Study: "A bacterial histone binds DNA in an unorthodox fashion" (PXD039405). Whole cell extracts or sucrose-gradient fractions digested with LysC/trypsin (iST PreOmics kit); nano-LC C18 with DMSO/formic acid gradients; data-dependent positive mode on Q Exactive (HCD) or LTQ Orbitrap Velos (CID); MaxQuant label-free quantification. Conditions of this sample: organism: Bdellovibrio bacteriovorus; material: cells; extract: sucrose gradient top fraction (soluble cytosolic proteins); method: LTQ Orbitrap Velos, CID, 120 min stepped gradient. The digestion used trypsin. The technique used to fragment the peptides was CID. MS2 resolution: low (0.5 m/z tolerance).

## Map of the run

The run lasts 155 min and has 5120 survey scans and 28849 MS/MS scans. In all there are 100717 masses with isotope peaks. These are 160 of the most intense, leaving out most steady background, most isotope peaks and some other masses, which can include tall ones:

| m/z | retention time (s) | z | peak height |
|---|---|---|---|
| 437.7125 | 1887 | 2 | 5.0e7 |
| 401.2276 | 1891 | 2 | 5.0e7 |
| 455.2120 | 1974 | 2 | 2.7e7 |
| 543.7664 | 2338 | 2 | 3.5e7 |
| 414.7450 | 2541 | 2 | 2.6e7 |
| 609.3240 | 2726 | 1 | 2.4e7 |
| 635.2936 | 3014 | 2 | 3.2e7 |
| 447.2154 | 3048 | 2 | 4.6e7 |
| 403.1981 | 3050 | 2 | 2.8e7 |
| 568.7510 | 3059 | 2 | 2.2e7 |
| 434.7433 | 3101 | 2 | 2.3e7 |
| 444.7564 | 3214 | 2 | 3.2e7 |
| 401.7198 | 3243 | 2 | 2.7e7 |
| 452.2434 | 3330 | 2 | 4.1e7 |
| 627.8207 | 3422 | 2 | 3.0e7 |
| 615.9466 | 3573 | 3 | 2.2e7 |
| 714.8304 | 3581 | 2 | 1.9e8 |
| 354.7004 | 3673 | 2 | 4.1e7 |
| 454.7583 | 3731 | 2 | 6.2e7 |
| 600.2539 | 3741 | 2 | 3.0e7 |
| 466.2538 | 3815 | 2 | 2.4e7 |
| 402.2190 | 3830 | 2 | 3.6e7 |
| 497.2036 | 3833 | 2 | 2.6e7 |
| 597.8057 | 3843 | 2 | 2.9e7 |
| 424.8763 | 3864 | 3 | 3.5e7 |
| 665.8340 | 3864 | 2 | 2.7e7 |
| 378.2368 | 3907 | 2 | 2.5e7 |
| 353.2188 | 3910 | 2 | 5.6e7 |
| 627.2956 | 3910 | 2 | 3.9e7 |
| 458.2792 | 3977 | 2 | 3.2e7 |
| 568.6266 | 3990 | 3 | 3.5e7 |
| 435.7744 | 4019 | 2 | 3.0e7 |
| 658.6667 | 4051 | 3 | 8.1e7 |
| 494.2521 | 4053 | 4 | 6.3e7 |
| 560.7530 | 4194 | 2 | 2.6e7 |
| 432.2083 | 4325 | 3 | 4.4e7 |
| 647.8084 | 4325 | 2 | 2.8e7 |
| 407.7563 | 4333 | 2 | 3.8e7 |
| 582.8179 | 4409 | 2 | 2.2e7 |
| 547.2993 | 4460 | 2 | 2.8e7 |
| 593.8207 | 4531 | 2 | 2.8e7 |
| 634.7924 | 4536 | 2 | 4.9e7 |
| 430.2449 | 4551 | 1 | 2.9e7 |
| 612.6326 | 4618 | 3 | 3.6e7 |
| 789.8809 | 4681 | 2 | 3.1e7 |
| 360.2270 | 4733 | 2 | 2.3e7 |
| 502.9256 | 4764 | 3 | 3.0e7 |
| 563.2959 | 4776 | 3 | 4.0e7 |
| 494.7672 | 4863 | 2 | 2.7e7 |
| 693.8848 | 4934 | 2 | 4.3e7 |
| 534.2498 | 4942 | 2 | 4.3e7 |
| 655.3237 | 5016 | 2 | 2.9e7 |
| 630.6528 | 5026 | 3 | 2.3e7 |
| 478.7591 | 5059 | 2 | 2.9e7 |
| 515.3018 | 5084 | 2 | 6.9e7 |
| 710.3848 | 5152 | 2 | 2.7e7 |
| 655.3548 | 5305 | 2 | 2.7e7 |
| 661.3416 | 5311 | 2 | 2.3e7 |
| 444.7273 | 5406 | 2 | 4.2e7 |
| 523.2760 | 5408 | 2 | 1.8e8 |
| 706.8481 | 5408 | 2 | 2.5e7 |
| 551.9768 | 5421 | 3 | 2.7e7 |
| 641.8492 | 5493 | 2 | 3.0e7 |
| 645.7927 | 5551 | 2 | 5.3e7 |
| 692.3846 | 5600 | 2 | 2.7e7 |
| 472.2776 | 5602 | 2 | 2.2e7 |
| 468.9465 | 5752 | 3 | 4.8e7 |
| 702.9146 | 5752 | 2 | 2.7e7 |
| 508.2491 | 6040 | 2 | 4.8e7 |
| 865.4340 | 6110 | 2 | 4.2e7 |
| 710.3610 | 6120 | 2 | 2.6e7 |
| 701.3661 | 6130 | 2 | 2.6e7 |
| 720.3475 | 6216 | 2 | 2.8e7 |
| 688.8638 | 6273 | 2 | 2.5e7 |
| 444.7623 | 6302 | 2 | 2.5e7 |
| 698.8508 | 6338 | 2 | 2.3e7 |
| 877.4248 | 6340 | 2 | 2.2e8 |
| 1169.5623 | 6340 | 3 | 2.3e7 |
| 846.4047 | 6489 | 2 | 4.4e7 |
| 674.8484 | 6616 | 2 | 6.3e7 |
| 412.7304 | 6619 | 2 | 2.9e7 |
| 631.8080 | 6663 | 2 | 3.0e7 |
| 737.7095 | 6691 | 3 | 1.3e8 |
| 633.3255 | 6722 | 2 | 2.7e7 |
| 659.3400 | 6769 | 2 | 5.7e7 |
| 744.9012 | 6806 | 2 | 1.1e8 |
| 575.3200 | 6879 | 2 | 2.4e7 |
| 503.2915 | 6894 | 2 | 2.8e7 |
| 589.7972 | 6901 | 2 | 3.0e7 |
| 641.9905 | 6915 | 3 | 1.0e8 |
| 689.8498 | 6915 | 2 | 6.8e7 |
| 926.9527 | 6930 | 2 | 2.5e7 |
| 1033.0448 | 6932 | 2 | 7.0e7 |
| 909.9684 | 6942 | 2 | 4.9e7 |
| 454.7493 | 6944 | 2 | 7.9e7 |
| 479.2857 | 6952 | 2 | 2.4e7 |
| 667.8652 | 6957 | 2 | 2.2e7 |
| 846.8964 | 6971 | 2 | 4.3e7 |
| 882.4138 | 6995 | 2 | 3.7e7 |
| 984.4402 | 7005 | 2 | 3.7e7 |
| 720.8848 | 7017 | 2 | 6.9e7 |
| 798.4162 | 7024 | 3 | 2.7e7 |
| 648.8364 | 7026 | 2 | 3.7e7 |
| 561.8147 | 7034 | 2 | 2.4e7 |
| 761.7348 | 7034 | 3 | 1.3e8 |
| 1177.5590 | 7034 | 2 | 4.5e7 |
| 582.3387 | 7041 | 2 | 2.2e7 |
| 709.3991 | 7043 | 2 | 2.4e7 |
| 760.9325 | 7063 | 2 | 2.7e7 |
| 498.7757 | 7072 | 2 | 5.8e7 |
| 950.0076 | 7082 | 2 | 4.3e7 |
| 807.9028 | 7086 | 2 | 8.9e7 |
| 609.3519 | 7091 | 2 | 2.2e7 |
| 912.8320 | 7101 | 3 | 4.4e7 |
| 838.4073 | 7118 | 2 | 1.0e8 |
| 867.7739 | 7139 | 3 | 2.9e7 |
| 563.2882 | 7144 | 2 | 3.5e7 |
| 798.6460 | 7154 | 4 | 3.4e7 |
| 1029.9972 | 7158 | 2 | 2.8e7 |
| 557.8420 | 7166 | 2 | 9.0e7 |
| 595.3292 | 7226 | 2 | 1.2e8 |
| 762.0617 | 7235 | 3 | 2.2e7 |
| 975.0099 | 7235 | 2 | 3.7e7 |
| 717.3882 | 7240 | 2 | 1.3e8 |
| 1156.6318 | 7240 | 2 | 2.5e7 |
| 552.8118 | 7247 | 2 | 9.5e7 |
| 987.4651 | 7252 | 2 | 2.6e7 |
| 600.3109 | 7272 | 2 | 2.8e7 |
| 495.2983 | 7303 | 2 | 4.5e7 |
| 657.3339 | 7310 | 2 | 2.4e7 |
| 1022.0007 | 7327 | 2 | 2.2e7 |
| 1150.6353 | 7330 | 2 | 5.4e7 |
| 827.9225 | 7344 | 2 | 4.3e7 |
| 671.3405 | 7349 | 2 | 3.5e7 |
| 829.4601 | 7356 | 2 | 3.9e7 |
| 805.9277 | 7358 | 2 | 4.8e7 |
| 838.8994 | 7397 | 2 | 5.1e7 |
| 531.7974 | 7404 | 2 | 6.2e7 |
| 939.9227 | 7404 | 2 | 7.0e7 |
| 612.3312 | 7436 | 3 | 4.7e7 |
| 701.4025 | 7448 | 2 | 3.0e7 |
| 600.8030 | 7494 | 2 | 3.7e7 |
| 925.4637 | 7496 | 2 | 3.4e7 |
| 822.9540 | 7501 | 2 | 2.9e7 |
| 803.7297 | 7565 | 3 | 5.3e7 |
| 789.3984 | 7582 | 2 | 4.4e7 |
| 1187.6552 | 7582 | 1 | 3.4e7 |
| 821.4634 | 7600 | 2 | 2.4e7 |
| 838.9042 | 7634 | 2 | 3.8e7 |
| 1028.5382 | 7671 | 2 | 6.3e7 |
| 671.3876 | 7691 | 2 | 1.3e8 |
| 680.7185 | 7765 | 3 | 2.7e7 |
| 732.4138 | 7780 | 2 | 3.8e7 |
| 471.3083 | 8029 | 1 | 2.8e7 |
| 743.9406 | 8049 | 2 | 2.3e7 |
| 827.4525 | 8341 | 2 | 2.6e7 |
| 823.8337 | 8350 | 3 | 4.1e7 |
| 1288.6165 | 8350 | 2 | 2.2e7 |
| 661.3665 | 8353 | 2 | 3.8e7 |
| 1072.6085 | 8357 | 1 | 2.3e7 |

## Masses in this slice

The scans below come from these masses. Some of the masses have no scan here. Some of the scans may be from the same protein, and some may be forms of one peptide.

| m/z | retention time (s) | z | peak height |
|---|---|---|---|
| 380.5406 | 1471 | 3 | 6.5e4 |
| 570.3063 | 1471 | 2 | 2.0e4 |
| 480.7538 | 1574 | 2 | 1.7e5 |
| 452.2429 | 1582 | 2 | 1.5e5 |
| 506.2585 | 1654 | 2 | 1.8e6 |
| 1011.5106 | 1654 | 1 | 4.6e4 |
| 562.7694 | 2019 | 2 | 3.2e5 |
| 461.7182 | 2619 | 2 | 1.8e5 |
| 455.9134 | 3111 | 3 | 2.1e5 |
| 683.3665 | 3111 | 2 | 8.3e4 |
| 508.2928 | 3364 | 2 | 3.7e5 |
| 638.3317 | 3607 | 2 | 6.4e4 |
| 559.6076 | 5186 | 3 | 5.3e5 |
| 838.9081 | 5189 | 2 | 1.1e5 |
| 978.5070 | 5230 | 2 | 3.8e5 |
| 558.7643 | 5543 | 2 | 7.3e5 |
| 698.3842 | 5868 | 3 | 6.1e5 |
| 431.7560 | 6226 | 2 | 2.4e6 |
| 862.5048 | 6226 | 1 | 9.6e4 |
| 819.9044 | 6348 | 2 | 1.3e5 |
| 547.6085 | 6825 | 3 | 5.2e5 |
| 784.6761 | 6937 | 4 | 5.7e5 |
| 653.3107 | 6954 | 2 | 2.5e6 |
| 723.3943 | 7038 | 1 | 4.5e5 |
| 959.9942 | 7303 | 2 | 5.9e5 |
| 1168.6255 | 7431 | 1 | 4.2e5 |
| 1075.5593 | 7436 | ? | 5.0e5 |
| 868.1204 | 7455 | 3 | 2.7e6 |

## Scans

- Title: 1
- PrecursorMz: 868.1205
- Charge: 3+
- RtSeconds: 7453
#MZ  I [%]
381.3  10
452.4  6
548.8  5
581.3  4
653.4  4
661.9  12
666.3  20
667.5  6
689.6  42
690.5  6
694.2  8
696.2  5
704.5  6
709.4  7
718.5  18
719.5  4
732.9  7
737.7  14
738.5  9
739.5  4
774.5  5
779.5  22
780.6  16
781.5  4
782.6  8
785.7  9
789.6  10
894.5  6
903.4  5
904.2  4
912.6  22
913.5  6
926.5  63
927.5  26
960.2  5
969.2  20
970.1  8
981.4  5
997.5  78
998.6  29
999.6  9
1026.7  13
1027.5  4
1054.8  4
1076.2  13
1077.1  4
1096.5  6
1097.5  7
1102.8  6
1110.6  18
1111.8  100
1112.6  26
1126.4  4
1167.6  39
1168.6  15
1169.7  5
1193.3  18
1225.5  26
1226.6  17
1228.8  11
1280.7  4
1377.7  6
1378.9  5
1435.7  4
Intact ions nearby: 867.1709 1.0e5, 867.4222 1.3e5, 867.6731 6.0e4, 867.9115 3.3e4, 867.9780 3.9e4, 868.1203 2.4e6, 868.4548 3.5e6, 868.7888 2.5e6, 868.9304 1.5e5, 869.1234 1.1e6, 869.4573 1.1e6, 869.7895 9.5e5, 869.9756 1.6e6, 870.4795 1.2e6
What it could be: {"VTSGTHSPTLDEPIGIAFIDVAYAK": "99%"}
Ion assignments: y3 (381.3), y4 (452.4), b11 2+ (548.8), b13 2+ (661.9), y6 (666.3), y6 M+1 (667.5), y13 2+ (689.6), b14-H2O 2+ (709.4), b14 2+ (718.5), y7 (779.5), b18-H2O 2+ (903.4), b18 2+ (912.6), y8 (926.5), y8 M+1 (927.5), b19-H2O 2+ (960.2), b19 2+ (969.2), b10 (981.4), y9 (997.5), y9 M+1 (998.6), b20 2+ (1026.7), b21 2+ (1076.2), b11 (1096.5), y10 (1110.6), b22 2+ (1111.8), y11 (1167.6), y11 M+1 (1168.6), b23 2+ (1193.3), b12 (1225.5), b12 M+1 (1226.6), b24 2+ (1228.8), y12 (1280.7), y13 (1377.7), y13 M+1 (1378.9), b14 (1435.7)

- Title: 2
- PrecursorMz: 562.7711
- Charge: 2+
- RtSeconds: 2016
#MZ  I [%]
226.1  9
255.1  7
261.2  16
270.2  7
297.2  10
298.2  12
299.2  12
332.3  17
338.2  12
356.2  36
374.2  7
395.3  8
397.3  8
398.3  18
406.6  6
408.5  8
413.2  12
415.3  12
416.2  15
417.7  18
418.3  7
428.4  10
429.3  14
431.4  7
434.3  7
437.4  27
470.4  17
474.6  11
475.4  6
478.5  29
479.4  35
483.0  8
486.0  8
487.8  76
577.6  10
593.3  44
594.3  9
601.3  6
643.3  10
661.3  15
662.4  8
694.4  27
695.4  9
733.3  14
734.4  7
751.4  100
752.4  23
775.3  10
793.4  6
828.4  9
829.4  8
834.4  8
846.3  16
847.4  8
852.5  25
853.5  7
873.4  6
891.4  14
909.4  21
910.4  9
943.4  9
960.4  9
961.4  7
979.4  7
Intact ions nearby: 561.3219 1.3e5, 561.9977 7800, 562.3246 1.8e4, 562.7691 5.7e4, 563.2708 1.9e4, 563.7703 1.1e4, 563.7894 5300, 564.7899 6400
What it could be: {"GGTGTGTFNANK": "99%"}
Ion assignments: b4-H2O (255.1), y2 (261.2), y3 (332.3), b5-H2O (356.2), b5 (374.2), b6-H2O (413.2), y5 (593.3), y5 M+1 (594.3), b8-H2O (661.3), b8-H2O M+1 (662.4), y6 (694.4), y6 M+1 (695.4), y7 (751.4), y7 M+1 (752.4), b9-H2O (775.3), b9 (793.4), b10-H2O (846.3), y8 (852.5), y8 M+1 (853.5), y9 (909.4), y9 M+1 (910.4), b11-H2O (960.4)

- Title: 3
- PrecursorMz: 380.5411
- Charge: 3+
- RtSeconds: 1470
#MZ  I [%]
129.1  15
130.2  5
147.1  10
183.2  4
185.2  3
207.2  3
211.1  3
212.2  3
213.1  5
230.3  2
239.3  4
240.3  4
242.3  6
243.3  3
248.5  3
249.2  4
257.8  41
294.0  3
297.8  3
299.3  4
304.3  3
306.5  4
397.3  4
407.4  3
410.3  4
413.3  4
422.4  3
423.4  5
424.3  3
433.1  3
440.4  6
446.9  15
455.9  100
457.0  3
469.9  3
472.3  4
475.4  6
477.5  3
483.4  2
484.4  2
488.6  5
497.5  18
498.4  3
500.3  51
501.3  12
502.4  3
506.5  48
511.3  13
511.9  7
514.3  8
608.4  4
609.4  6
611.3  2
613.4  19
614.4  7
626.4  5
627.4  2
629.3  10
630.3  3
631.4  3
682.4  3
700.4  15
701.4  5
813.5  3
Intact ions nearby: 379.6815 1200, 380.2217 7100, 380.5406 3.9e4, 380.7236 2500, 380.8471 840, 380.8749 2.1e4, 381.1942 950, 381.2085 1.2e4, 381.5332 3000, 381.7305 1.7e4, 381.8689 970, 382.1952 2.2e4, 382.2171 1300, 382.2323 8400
What it could be: {"KTPLADTHEK": "99%"}
Ion assignments: y1-H2O (129.1), y1 (147.1), b2-H2O (212.2), b2-NH3 (213.1), b2 (230.3), y4 2+ (257.8), y3 (413.3), b4 (440.4), y8-H2O 2+ (446.9), y8 2+ (455.9), b9 2+ or y9-H2O 2+ (497.5), y9 2+ (506.5), b5 (511.3), y4 (514.3), b6 (626.4), b6 M+1 (627.4), y5 (629.3), y5 M+1 (630.3), y6 (700.4), y6 M+1 (701.4), y7 (813.5)

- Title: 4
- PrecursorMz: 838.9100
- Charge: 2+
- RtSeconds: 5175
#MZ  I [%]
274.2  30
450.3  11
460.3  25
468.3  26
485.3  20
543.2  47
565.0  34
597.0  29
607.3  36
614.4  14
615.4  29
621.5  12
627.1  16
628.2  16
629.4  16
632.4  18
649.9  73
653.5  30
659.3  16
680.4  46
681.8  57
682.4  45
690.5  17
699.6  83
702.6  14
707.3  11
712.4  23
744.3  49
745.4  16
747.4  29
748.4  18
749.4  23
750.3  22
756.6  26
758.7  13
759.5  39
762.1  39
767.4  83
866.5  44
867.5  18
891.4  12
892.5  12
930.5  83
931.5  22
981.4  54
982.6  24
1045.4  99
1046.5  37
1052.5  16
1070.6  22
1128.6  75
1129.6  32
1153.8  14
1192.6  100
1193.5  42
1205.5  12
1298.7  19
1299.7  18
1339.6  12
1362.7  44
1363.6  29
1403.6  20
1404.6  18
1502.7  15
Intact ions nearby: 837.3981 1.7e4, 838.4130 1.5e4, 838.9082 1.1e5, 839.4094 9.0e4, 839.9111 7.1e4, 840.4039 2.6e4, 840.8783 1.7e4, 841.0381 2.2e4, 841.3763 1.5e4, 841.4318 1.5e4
What it could be: {"TNVGLFDVSHM[Oxidation]GEVR": "99%"}
Ion assignments: y2 (274.2), y4 (460.3), b5-NH3 (468.3), b5 (485.3), y10 2+ (597.0), y5 (607.3), b6-H2O (614.4), b6-NH3 (615.4), b6 (632.4), y11 2+ (653.5), y12 2+ (681.8), b13 2+ (702.6), y6 (744.3), y6 M+1 (745.4), b7 (747.4), b7 M+1 (748.4), y8 (930.5), y8 M+1 (931.5), y9 (1045.4), y9 M+1 (1046.5), b10-H2O (1052.5), b10 (1070.6), y10 (1192.6), y10 M+1 (1193.5), y12 (1362.7), y12 M+1 (1363.6), b13 (1403.6), b13 M+1 (1404.6), b14 (1502.7)

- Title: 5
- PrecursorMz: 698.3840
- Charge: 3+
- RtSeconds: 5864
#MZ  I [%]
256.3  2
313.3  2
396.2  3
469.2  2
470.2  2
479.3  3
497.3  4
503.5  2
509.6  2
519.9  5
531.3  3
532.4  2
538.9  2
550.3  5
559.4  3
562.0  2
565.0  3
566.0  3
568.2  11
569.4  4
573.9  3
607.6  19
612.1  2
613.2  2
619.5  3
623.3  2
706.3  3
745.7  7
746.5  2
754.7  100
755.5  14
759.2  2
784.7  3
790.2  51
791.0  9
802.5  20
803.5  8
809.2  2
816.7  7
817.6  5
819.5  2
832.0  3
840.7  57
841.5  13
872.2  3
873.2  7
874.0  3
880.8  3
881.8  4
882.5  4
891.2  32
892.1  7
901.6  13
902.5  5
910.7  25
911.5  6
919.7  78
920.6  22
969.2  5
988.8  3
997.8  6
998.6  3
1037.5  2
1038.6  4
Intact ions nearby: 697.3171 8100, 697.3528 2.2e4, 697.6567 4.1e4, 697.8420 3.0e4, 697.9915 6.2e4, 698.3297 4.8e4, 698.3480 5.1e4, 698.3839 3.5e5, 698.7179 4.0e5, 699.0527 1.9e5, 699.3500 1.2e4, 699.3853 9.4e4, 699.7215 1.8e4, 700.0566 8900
What it could be: {"VGVGTTAPTSALHVIGTGEVAR": "99%"}
Ion assignments: b3 (256.3), b4 (313.3), b5-H2O (396.2), y5 (531.3), b7-H2O (568.2), b7-H2O M+1 (569.4), y19-H2O 3+ (607.6), y15 2+ (754.7), y16 2+ (790.2), y8 (802.5), y8 M+1 (803.5), y17 2+ (840.7), y18 2+ (891.2), y9 (901.6), y9 M+1 (902.5), y19-H2O 2+ (910.7), y19 2+ (919.7), y20 2+ (969.2), y10 (1038.6)

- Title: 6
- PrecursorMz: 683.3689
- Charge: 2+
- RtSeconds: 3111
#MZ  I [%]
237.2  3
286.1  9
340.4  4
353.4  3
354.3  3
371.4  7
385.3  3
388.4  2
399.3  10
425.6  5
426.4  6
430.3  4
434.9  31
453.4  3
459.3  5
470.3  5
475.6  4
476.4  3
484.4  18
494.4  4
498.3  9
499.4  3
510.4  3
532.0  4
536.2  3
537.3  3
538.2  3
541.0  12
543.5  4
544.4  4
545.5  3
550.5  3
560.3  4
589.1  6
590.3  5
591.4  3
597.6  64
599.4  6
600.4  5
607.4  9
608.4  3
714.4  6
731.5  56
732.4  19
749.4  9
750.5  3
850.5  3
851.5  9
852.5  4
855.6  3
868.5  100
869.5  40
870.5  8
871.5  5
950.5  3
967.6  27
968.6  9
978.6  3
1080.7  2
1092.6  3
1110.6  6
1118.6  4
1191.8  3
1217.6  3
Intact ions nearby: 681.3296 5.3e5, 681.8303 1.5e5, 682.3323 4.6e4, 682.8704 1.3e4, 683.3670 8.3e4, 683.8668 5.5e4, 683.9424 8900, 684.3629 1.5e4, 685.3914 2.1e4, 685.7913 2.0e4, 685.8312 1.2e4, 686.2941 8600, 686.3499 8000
What it could be: {"GDLLVHNGTANVR": "99%"}
Ion assignments: b3 (286.1), y3 (388.4), b4 (399.3), y8 2+ (434.9), y4 (459.3), a5 (470.3), y9 2+ (484.4), b5 (498.3), b5 M+1 (499.4), y10 2+ (541.0), y5 (560.3), y11 2+ (597.6), y6-H2O (599.4), a6 (607.4), y7-NH3 (714.4), y7 (731.5), b7 (749.4), b7 M+1 (750.5), y8-H2O (850.5), y8-NH3 (851.5), y8-NH3 M+1 (852.5), y8 (868.5), y8 M+1 (869.5), y9 (967.6), y9 M+1 (968.6), b10 (978.6), y10 (1080.7), b11 (1092.6), b12 (1191.8)

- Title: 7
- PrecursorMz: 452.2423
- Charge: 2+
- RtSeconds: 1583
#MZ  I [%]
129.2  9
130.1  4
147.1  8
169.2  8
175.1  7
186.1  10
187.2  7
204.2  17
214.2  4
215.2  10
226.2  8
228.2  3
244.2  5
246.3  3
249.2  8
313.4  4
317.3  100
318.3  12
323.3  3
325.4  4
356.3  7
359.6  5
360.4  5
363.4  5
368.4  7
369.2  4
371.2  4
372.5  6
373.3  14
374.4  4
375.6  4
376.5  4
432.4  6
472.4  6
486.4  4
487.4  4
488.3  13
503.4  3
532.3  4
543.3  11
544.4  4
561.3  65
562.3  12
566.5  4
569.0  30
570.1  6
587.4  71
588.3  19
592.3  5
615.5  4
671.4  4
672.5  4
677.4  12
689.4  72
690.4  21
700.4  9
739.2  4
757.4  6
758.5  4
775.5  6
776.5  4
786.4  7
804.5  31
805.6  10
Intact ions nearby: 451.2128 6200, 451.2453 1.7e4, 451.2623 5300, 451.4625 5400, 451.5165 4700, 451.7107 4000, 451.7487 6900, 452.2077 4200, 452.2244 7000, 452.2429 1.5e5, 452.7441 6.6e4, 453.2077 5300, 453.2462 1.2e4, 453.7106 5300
What it could be: {"VDKEDLGK": "99%"}
Ion assignments: y1-H2O (129.2), y1 (147.1), y2-H2O (186.1), y2 (204.2), b2 (215.2), y3 (317.3), b3-H2O (325.4), y4 (432.4), b4 (472.4), y5-H2O (543.3), y5 (561.3), y5 M+1 (562.3), b5 (587.4), b5 M+1 (588.3), y6-H2O (671.4), y6 (689.4), y6 M+1 (690.4), b6 (700.4), b7 (757.4), b7 M+1 (758.5), y7-H2O (786.4), y7 (804.5), y7 M+1 (805.6)

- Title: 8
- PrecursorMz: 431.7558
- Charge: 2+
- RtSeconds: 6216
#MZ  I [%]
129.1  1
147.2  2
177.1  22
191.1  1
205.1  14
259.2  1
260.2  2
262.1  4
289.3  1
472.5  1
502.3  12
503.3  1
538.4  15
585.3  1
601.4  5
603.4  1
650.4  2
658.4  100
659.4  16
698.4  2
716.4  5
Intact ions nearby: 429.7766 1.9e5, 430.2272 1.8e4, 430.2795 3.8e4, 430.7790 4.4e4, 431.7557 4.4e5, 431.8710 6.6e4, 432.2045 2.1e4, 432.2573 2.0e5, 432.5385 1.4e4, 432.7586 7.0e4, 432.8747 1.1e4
What it could be: {"GFGVELLK": "85%", "none of these": "15%"}
Ion assignments: y1-H2O (129.1), y1 (147.2), a2 (177.1), b2 (205.1), y2 (260.2), b3 (262.1), y4 (502.3), y4 M+1 (503.3), b6-H2O (585.3), y5 (601.4), y6 (658.4), y6 M+1 (659.4), b7-H2O (698.4), b7 (716.4)

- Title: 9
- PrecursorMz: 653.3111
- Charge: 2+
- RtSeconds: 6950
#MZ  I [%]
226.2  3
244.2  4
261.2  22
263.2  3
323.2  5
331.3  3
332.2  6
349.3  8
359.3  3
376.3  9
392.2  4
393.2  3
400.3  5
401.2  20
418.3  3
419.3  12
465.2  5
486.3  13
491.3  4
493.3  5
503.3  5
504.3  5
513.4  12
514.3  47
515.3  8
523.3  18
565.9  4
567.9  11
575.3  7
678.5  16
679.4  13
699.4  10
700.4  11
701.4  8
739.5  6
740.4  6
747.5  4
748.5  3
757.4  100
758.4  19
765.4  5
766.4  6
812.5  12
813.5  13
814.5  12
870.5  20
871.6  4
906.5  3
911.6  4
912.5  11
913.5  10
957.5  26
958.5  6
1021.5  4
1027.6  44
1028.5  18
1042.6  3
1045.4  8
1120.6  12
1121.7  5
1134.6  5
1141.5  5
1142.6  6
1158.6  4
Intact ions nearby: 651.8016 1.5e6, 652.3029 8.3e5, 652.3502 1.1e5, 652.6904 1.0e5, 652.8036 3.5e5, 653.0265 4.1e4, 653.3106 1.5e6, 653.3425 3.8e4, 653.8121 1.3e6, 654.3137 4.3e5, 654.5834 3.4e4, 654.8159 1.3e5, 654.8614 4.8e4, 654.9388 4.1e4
What it could be: {"QGYSLFSFDNK": "99%"}
Ion assignments: y2-NH3 (244.2), y2 (261.2), b3-H2O (331.3), b3-NH3 (332.2), b3 (349.3), y3-NH3 (359.3), y3 (376.3), b4-H2O (418.3), b4-NH3 (419.3), y4 (523.3), b6-H2O (678.5), y6-H2O (739.5), y6-NH3 (740.4), y6 (757.4), y6 M+1 (758.4), b7-H2O (765.4), b7-NH3 (766.4), y7 (870.5), y7 M+1 (871.6), b8-H2O (912.5), y8 (957.5), y8 M+1 (958.5), b9-H2O (1027.6), b9 (1045.4), y9 (1120.6), y9 M+1 (1121.7), b10-H2O (1141.5), b10-NH3 (1142.6)

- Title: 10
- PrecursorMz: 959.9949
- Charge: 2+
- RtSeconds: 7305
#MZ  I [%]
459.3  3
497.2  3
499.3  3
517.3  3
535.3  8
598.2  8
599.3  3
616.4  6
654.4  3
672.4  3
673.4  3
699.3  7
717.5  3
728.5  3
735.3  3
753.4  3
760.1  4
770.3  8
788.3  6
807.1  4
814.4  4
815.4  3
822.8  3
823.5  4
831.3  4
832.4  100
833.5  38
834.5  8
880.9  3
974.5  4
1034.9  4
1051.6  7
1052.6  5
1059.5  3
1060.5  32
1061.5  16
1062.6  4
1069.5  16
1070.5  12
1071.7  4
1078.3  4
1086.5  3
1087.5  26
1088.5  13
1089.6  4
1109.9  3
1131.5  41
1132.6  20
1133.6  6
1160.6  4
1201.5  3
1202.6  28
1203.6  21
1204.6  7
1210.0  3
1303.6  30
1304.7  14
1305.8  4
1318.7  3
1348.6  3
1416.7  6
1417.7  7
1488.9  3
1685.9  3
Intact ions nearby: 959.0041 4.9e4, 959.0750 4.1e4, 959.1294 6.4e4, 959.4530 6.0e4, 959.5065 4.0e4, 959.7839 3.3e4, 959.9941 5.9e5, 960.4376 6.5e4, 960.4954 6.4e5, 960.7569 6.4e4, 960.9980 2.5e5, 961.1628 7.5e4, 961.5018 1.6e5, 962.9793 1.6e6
What it could be: {"VTSGSALTAADIPSLDWSK": "99%"}
Ion assignments: y4-H2O (517.3), y4 (535.3), b7-H2O (598.2), b7 (616.4), b8-H2O (699.3), b8 (717.5), y6 (735.3), b9-H2O (770.3), b9 (788.3), y7-H2O (814.4), y7 (832.4), y7 M+1 (833.5), b11 (974.5), a12 (1059.5), y9 (1060.5), y9 M+1 (1061.5), b12-H2O (1069.5), b12-H2O M+1 (1070.5), b12 (1087.5), b12 M+1 (1088.5), y10 (1131.5), y10 M+1 (1132.6), y11 (1202.6), y11 M+1 (1203.6), y12 (1303.6), y12 M+1 (1304.7), y13 (1416.7), b17 (1685.9)

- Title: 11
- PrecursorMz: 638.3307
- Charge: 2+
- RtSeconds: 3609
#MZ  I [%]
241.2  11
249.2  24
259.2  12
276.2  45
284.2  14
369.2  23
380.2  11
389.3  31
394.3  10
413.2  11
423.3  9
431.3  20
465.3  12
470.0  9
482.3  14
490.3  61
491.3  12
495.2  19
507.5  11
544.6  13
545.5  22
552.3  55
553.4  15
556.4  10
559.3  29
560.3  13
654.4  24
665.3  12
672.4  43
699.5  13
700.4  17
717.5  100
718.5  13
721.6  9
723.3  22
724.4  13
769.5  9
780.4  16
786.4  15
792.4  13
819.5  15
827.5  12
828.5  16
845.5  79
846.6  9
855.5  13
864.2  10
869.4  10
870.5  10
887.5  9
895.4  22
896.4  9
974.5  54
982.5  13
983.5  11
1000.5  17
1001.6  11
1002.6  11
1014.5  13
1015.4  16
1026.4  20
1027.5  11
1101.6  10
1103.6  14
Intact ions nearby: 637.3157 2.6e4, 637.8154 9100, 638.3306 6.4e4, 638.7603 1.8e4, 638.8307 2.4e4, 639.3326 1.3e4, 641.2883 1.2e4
What it could be: {"ATEEQLNTITR": "99%"}
Ion assignments: y2-NH3 (259.2), y2 (276.2), b3-H2O (284.2), y3 (389.3), b4-H2O (413.2), y7 2+ (423.3), b4 (431.3), y4 (490.3), y4 M+1 (491.3), y9 2+ (552.3), b5 (559.3), b5 M+1 (560.3), b6-H2O (654.4), b6 (672.4), y6-H2O (699.5), y6-NH3 (700.4), y6 (717.5), y6 M+1 (718.5), b7 (786.4), y7-H2O (827.5), y7-NH3 (828.5), y7 (845.5), y7 M+1 (846.6), b8-H2O (869.4), b8 (887.5), y8 (974.5), b9-H2O (982.5), b9 (1000.5), b9 M+1 (1001.6), b10 (1101.6), y9 (1103.6)

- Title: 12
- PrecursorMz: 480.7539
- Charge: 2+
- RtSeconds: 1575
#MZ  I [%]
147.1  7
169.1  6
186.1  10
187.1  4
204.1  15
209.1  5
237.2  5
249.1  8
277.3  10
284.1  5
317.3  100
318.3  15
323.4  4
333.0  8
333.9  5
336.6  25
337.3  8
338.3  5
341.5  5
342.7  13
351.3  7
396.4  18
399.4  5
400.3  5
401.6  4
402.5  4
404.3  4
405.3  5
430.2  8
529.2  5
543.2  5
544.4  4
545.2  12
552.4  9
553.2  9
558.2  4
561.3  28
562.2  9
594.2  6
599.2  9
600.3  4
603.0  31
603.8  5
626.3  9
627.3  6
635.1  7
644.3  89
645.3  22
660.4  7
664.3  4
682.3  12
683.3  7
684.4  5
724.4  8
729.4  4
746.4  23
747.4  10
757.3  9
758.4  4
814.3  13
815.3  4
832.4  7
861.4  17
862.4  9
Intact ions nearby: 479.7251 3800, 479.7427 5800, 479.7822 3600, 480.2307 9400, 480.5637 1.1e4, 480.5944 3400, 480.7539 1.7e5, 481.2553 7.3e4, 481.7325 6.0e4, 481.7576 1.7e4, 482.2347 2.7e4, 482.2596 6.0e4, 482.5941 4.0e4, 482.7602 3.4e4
Compared with scan 7, this peptide measures about 57.02 Da heavier. Shared peaks include that scan's y1, y2, y3 and y5. Moved by the same mass: that scan's b4 to 529.2, b5 to 644.3, b6 to 757.3, b7 to 814.3, y6 to 746.4.
What it could be: {"VDK[Carbamidomethyl]EDLGK": "75%", "none of these": "25%"}
Ion assignments: y1 (147.1), y2-H2O (186.1), y2 (204.1), y3 (317.3), b4 (529.2), y5-H2O (543.2), y5 (561.3), y5 M+1 (562.2), b5-H2O (626.3), b5 (644.3), b5 M+1 (645.3), y6 (746.4), y6 M+1 (747.4), b6 (757.3), b6 M+1 (758.4), b7 (814.3), b7 M+1 (815.3), y7 (861.4), y7 M+1 (862.4)

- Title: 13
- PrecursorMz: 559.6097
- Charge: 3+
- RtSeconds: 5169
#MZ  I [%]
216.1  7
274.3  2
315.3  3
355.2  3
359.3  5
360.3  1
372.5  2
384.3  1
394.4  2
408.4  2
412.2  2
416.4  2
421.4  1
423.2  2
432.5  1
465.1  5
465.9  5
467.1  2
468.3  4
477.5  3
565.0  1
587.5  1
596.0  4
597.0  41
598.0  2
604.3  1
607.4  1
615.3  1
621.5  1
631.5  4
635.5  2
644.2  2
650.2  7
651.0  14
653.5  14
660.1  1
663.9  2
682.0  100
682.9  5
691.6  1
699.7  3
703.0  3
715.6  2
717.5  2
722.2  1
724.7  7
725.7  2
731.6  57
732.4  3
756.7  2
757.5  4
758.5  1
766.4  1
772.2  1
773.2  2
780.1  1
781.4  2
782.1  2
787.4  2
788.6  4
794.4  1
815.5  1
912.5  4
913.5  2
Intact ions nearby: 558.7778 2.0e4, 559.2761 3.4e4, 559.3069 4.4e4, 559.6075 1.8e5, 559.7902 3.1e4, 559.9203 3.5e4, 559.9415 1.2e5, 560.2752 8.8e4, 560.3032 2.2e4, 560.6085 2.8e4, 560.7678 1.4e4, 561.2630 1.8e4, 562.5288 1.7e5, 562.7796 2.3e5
Same neutral mass as scan 4, in a different charge state and at about the same time. Recurring here: that scan's y2, y10 2+, y11 2+ and y12 2+.
What it could be: {"TNVGLFDVSHM[Oxidation]GEVR": "99%"}
Ion assignments: b2 (216.1), y2 (274.3), b3 (315.3), b4-NH3 (355.2), y7 2+ (416.4), b5-NH3 (468.3), y10 2+ (597.0), y11 2+ (653.5), y12 2+ (682.0), y13 2+ (731.6), y14 2+ (788.6)

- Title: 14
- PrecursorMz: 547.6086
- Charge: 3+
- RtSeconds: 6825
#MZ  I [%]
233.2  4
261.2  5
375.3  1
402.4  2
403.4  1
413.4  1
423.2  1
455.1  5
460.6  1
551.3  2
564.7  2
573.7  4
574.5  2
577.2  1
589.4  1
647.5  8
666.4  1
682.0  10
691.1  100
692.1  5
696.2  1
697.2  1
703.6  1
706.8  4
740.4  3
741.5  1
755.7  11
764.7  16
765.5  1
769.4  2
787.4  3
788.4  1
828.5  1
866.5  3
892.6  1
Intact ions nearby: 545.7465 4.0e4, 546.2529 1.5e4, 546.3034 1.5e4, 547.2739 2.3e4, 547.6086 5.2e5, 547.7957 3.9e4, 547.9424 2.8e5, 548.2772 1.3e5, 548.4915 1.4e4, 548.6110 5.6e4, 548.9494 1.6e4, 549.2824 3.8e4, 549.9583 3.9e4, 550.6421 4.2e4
What it could be: {"IFSFELTHDGATFR": "99%"}
Ion assignments: a2 (233.2), b2 (261.2), y7 2+ (402.4), y10-H2O 2+ (564.7), y10 2+ (573.7), y11 2+ (647.5), y12-H2O 2+ (682.0), y12 2+ (691.1), y13-H2O 2+ (755.7), y13 2+ (764.7)

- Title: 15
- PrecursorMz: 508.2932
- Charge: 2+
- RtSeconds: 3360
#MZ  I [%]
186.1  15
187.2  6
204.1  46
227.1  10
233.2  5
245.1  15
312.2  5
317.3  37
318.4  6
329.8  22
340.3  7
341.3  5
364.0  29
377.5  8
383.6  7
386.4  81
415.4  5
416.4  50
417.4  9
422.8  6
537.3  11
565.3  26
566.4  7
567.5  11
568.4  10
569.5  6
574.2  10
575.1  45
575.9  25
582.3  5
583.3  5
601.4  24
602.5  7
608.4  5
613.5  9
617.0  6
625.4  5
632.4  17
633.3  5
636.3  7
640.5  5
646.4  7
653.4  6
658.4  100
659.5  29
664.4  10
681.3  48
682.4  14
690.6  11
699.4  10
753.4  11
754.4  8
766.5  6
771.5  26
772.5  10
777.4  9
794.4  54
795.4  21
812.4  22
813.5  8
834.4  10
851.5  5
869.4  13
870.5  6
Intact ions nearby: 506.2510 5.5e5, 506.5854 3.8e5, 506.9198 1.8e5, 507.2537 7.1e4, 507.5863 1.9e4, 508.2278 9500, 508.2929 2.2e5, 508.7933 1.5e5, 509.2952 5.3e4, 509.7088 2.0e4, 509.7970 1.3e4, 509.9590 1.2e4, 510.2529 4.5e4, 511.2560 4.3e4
What it could be: {"EDLGK[Carbamidomethyl]VIGK": "90%"}
Ion assignments: y2-H2O (186.1), y2 (204.1), b2-H2O (227.1), b2 (245.1), y3 (317.3), y6 2+ (329.8), b3-H2O (340.3), y7 2+ (386.4), y4 (416.4), y4 M+1 (417.4), b5-H2O (582.3), y5 (601.4), y5 M+1 (602.5), y6-H2O (640.5), y6 (658.4), y6 M+1 (659.5), b6-H2O (681.3), b6 (699.4), y7 (771.5), y7 M+1 (772.5), b7-H2O (794.4), b7 (812.4), b7 M+1 (813.5), b8-H2O (851.5), b8 (869.4), b8 M+1 (870.5)

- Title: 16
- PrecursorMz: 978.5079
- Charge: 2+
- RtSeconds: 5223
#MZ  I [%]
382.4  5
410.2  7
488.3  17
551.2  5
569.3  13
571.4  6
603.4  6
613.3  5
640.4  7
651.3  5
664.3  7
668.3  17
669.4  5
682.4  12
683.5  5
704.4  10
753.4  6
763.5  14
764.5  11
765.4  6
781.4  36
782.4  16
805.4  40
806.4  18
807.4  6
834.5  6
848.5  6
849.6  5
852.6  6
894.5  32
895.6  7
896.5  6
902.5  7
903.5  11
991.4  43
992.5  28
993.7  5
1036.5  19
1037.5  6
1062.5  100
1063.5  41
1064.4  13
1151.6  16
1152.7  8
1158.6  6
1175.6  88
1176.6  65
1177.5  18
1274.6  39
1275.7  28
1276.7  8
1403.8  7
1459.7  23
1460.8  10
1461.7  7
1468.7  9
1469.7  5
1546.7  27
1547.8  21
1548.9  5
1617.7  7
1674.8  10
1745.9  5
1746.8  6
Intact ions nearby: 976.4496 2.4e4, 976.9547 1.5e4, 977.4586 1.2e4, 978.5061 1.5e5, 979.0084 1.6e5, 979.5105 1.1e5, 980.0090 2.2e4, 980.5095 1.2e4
What it could be: {"LPAGASGQVLAADTTDANGVK": "99%"}
Ion assignments: b5 (410.2), y5 (488.3), y6 (603.4), b8-H2O (664.3), b8 (682.4), b8 M+1 (683.5), y7 (704.4), a9 (753.4), b9-H2O (763.5), b9 (781.4), b9 M+1 (782.4), y8 (805.4), y8 M+1 (806.4), b10 (894.5), b10 M+1 (895.6), y9-H2O (902.5), y10 (991.4), y10 M+1 (992.5), b12 (1036.5), b12 M+1 (1037.5), y11 (1062.5), y11 M+1 (1063.5), b13 (1151.6), b13 M+1 (1152.7), y12-NH3 (1158.6), y12 (1175.6), y12 M+1 (1176.6), y13 (1274.6), y13 M+1 (1275.7), y15 (1459.7), y15 M+1 (1460.8), b16 (1468.7), b16 M+1 (1469.7), y16 (1546.7), y16 M+1 (1547.8), y17 (1617.7), y18 (1674.8), y19 (1745.9), y19 M+1 (1746.8)

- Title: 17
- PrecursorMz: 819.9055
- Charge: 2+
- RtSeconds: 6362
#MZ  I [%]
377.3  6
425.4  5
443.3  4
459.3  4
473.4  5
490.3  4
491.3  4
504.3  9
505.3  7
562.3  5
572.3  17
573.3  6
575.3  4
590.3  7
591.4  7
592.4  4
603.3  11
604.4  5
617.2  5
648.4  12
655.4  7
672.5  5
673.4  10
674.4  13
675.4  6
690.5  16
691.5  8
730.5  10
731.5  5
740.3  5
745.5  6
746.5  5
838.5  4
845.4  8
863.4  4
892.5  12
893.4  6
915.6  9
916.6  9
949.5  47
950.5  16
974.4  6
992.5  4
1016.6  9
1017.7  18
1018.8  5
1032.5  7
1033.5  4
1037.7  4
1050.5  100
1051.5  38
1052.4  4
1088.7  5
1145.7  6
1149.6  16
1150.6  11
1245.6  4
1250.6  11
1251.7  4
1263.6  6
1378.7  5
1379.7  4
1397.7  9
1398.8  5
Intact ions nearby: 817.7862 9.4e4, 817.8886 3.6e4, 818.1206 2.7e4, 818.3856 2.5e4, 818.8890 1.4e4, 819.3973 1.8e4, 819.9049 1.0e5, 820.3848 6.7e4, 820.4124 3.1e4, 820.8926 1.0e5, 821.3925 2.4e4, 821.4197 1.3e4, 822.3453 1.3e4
What it could be: {"YDDTGATLGAAVTIDR": "75%", "VEM[Oxidation]LLSGDSVTALC[Carbamidomethyl]K": "5%", "none of these": "20%"}
Ion assignments (first sequence): y4 (504.3), y5 (603.3), y5 M+1 (604.4), y6 (674.4), y6 M+1 (675.4), y7 (745.5), y9 (915.6), y10 (1016.6), y13 (1245.6)

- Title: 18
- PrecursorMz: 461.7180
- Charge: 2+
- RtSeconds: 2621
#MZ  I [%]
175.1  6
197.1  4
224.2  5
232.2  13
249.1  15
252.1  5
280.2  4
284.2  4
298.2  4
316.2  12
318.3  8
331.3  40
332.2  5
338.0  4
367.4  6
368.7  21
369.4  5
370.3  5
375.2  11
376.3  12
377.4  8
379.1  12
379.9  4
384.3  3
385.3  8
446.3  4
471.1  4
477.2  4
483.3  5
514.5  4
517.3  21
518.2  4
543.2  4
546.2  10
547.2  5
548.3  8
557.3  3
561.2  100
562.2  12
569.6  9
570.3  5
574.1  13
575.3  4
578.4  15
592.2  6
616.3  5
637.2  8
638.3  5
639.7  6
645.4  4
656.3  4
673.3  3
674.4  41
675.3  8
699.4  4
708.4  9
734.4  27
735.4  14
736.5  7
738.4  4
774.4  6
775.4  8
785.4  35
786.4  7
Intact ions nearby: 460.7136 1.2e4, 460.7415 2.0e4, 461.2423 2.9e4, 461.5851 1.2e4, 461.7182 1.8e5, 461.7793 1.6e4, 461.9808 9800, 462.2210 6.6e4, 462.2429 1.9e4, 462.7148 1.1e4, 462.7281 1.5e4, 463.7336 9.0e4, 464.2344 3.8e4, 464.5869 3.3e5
What it could be: {"M[Oxidation]TIDDVGR": "99%"}
Ion assignments: y1 (175.1), y2 (232.2), b2 (249.1), y3 (331.3), y4 (446.3), b4 (477.2), y5-H2O (543.2), y5 (561.2), y5 M+1 (562.2), b5 (592.2), y6-H2O (656.3), b6-H2O (673.3), y6 (674.4), y6 M+1 (675.3), y7 (775.4)

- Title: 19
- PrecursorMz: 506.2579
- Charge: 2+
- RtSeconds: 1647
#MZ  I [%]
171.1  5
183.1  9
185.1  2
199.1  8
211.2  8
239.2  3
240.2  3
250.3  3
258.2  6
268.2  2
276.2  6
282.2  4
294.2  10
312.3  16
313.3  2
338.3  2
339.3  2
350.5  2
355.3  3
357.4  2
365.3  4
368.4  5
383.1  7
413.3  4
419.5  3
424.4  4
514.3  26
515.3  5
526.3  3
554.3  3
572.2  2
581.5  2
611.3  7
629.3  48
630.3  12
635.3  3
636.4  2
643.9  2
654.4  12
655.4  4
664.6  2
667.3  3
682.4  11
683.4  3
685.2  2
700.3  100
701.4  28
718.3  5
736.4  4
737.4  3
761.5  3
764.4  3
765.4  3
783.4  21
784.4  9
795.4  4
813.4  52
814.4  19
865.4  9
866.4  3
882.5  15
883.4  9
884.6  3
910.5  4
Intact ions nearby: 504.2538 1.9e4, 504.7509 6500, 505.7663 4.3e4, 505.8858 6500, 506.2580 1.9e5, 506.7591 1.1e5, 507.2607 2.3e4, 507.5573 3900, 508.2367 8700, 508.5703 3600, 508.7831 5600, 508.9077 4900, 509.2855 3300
Against scan 3, this peptide measures about 128.10 Da lighter. Recurring here: scan 3's y3, y4, y5, y6 and y7. Moved by the same mass: that scan's b4 to 312.3 (b3 here).
What it could be: {"TPLADTHEK": "99%"}
Ion assignments: a2 (171.1), b2 (199.1), y2-H2O (258.2), y2 (276.2), b3-H2O (294.2), b3 (312.3), b4-H2O (365.3), y3 (413.3), y4 (514.3), y4 M+1 (515.3), y5-H2O (611.3), y5 (629.3), y5 M+1 (630.3), y6-H2O (682.4), y6 (700.3), y6 M+1 (701.4), b7-H2O (718.3), b7 (736.4), b7 M+1 (737.4), y7-H2O (795.4), y7 (813.4), y7 M+1 (814.4), b8 (865.4), b8 M+1 (866.4), y8 (910.5)

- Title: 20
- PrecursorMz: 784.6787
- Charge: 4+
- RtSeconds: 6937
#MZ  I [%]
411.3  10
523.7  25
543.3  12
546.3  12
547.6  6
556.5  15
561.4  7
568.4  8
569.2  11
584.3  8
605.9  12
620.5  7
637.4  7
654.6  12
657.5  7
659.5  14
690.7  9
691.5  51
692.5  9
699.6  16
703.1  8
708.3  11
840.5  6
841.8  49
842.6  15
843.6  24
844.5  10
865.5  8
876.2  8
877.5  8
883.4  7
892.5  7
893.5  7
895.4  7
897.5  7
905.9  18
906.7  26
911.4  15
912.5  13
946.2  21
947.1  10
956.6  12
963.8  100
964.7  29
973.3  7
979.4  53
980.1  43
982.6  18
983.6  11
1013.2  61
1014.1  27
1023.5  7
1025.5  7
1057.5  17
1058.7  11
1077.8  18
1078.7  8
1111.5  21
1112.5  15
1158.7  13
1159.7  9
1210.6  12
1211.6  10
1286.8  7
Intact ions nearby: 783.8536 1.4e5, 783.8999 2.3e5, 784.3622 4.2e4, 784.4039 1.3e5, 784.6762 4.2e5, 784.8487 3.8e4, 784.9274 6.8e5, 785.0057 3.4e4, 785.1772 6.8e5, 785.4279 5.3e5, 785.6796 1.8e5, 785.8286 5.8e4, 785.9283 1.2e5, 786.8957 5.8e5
What it could be: {"SLVDKPENVEVDEIPGQQTTLLALK[Carbamidomethyl]VDK": "60%", "SLVDKPENVEVDEIPGQQTTLLALKVDK[Carbamidomethyl]": "5%", "SLVDKPENVEVDEIPGQQTTLLALKVD[Carbamidomethyl]K": "5%", "none of these": "30%"}
Ion assignments (first sequence): y14 3+ (523.7), b5 (543.3), y4 (546.3), b10 2+ (556.5), y15 3+ (561.4), b11 2+ (605.9), y5 (659.5), y15 2+ (841.8), y7 (843.6), y7 M+1 (844.5), b8 (883.4), y16 2+ (905.9), y25 3+ (946.2), y8 (956.6), y17 2+ (963.8), y26 3+ (979.4), b9 (982.6), b9 M+1 (983.6), y18 2+ (1013.2), y9 (1057.5), y9 M+1 (1058.7), y19 2+ (1077.8), b10 (1111.5), b10 M+1 (1112.5), y10 (1158.7), y10 M+1 (1159.7), b11 (1210.6), b11 M+1 (1211.6), y11 (1286.8)

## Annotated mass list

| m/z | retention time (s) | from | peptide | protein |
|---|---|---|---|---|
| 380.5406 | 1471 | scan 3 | KTPLADTHEK | gcvT |
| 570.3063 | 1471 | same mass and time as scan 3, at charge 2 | KTPLADTHEK | gcvT |
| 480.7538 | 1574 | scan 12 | VDK[Carbamidomethyl]EDLGK (uncertain) | khpA, if the peptide is right |
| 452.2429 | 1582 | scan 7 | VDKEDLGK | khpA |
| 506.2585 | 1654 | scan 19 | TPLADTHEK | gcvT |
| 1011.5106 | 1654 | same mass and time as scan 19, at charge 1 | TPLADTHEK | gcvT |
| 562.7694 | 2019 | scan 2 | GGTGTGTFNANK | Cell wall surface anchor family protein (Q6MIH5) |
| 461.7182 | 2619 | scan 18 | M[Oxidation]TIDDVGR | Cell wall surface anchor family protein (Q6MIH5) |
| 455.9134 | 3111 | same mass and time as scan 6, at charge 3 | GDLLVHNGTANVR | Cell wall surface anchor family protein (Q6MIH5) |
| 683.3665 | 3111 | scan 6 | GDLLVHNGTANVR | Cell wall surface anchor family protein (Q6MIH5) |
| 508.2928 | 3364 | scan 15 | EDLGK[Carbamidomethyl]VIGK | khpA |
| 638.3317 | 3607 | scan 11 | ATEEQLNTITR | Cell wall surface anchor family protein (Q6MIH5) |
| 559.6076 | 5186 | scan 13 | TNVGLFDVSHM[Oxidation]GEVR | gcvT |
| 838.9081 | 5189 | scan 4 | TNVGLFDVSHM[Oxidation]GEVR | gcvT |
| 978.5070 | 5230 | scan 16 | LPAGASGQVLAADTTDANGVK | Cell wall surface anchor family protein (Q6MIH5) |
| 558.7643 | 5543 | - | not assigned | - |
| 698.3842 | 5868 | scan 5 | VGVGTTAPTSALHVIGTGEVAR | Cell wall surface anchor family protein (Q6MIH5) |
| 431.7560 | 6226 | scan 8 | GFGVELLK | - |
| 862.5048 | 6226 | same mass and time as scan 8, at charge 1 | GFGVELLK | - |
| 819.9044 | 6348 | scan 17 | YDDTGATLGAAVTIDR (uncertain) | Cell wall surface anchor family protein (Q6MIH5), if the peptide is right |
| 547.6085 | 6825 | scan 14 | IFSFELTHDGATFR | Uncharacterized protein (Q6MQL1) |
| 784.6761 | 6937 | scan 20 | SLVDKPENVEVDEIPGQQTTLLALK[Carbamidomethyl]VDK (uncertain) | khpA, if the peptide is right |
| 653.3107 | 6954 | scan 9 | QGYSLFSFDNK | gcvT |
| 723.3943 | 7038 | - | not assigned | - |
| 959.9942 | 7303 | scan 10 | VTSGSALTAADIPSLDWSK | Cell wall surface anchor family protein (Q6MIH5) |
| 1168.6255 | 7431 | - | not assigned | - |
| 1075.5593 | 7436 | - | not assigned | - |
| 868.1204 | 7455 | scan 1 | VTSGTHSPTLDEPIGIAFIDVAYAK | gcvT |

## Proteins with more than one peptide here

- Scans 1, 3, 4, 9, 13 and 19: 5 peptides of Aminomethyltransferase (gcvT, Q6MQ03). These scans cover residues 3-12, 41-55, 295-305 and 310-334 of its 360 residues.
- Scans 2, 5, 6, 10, 11, 16 and 18: 7 peptides of Cell wall surface anchor family protein (Bd3182, Q6MIH5). These scans cover residues 334-352, 462-495, 566-577, 649-678 and 872-882 of its 922 residues. Scan 17 may belong here too.
- Scans 7 and 15: 2 peptides of RNA-binding protein KhpA (khpA, Q6ML95). These scans cover residues 43-54 of its 83 residues. Scans 12 and 20 may belong here too.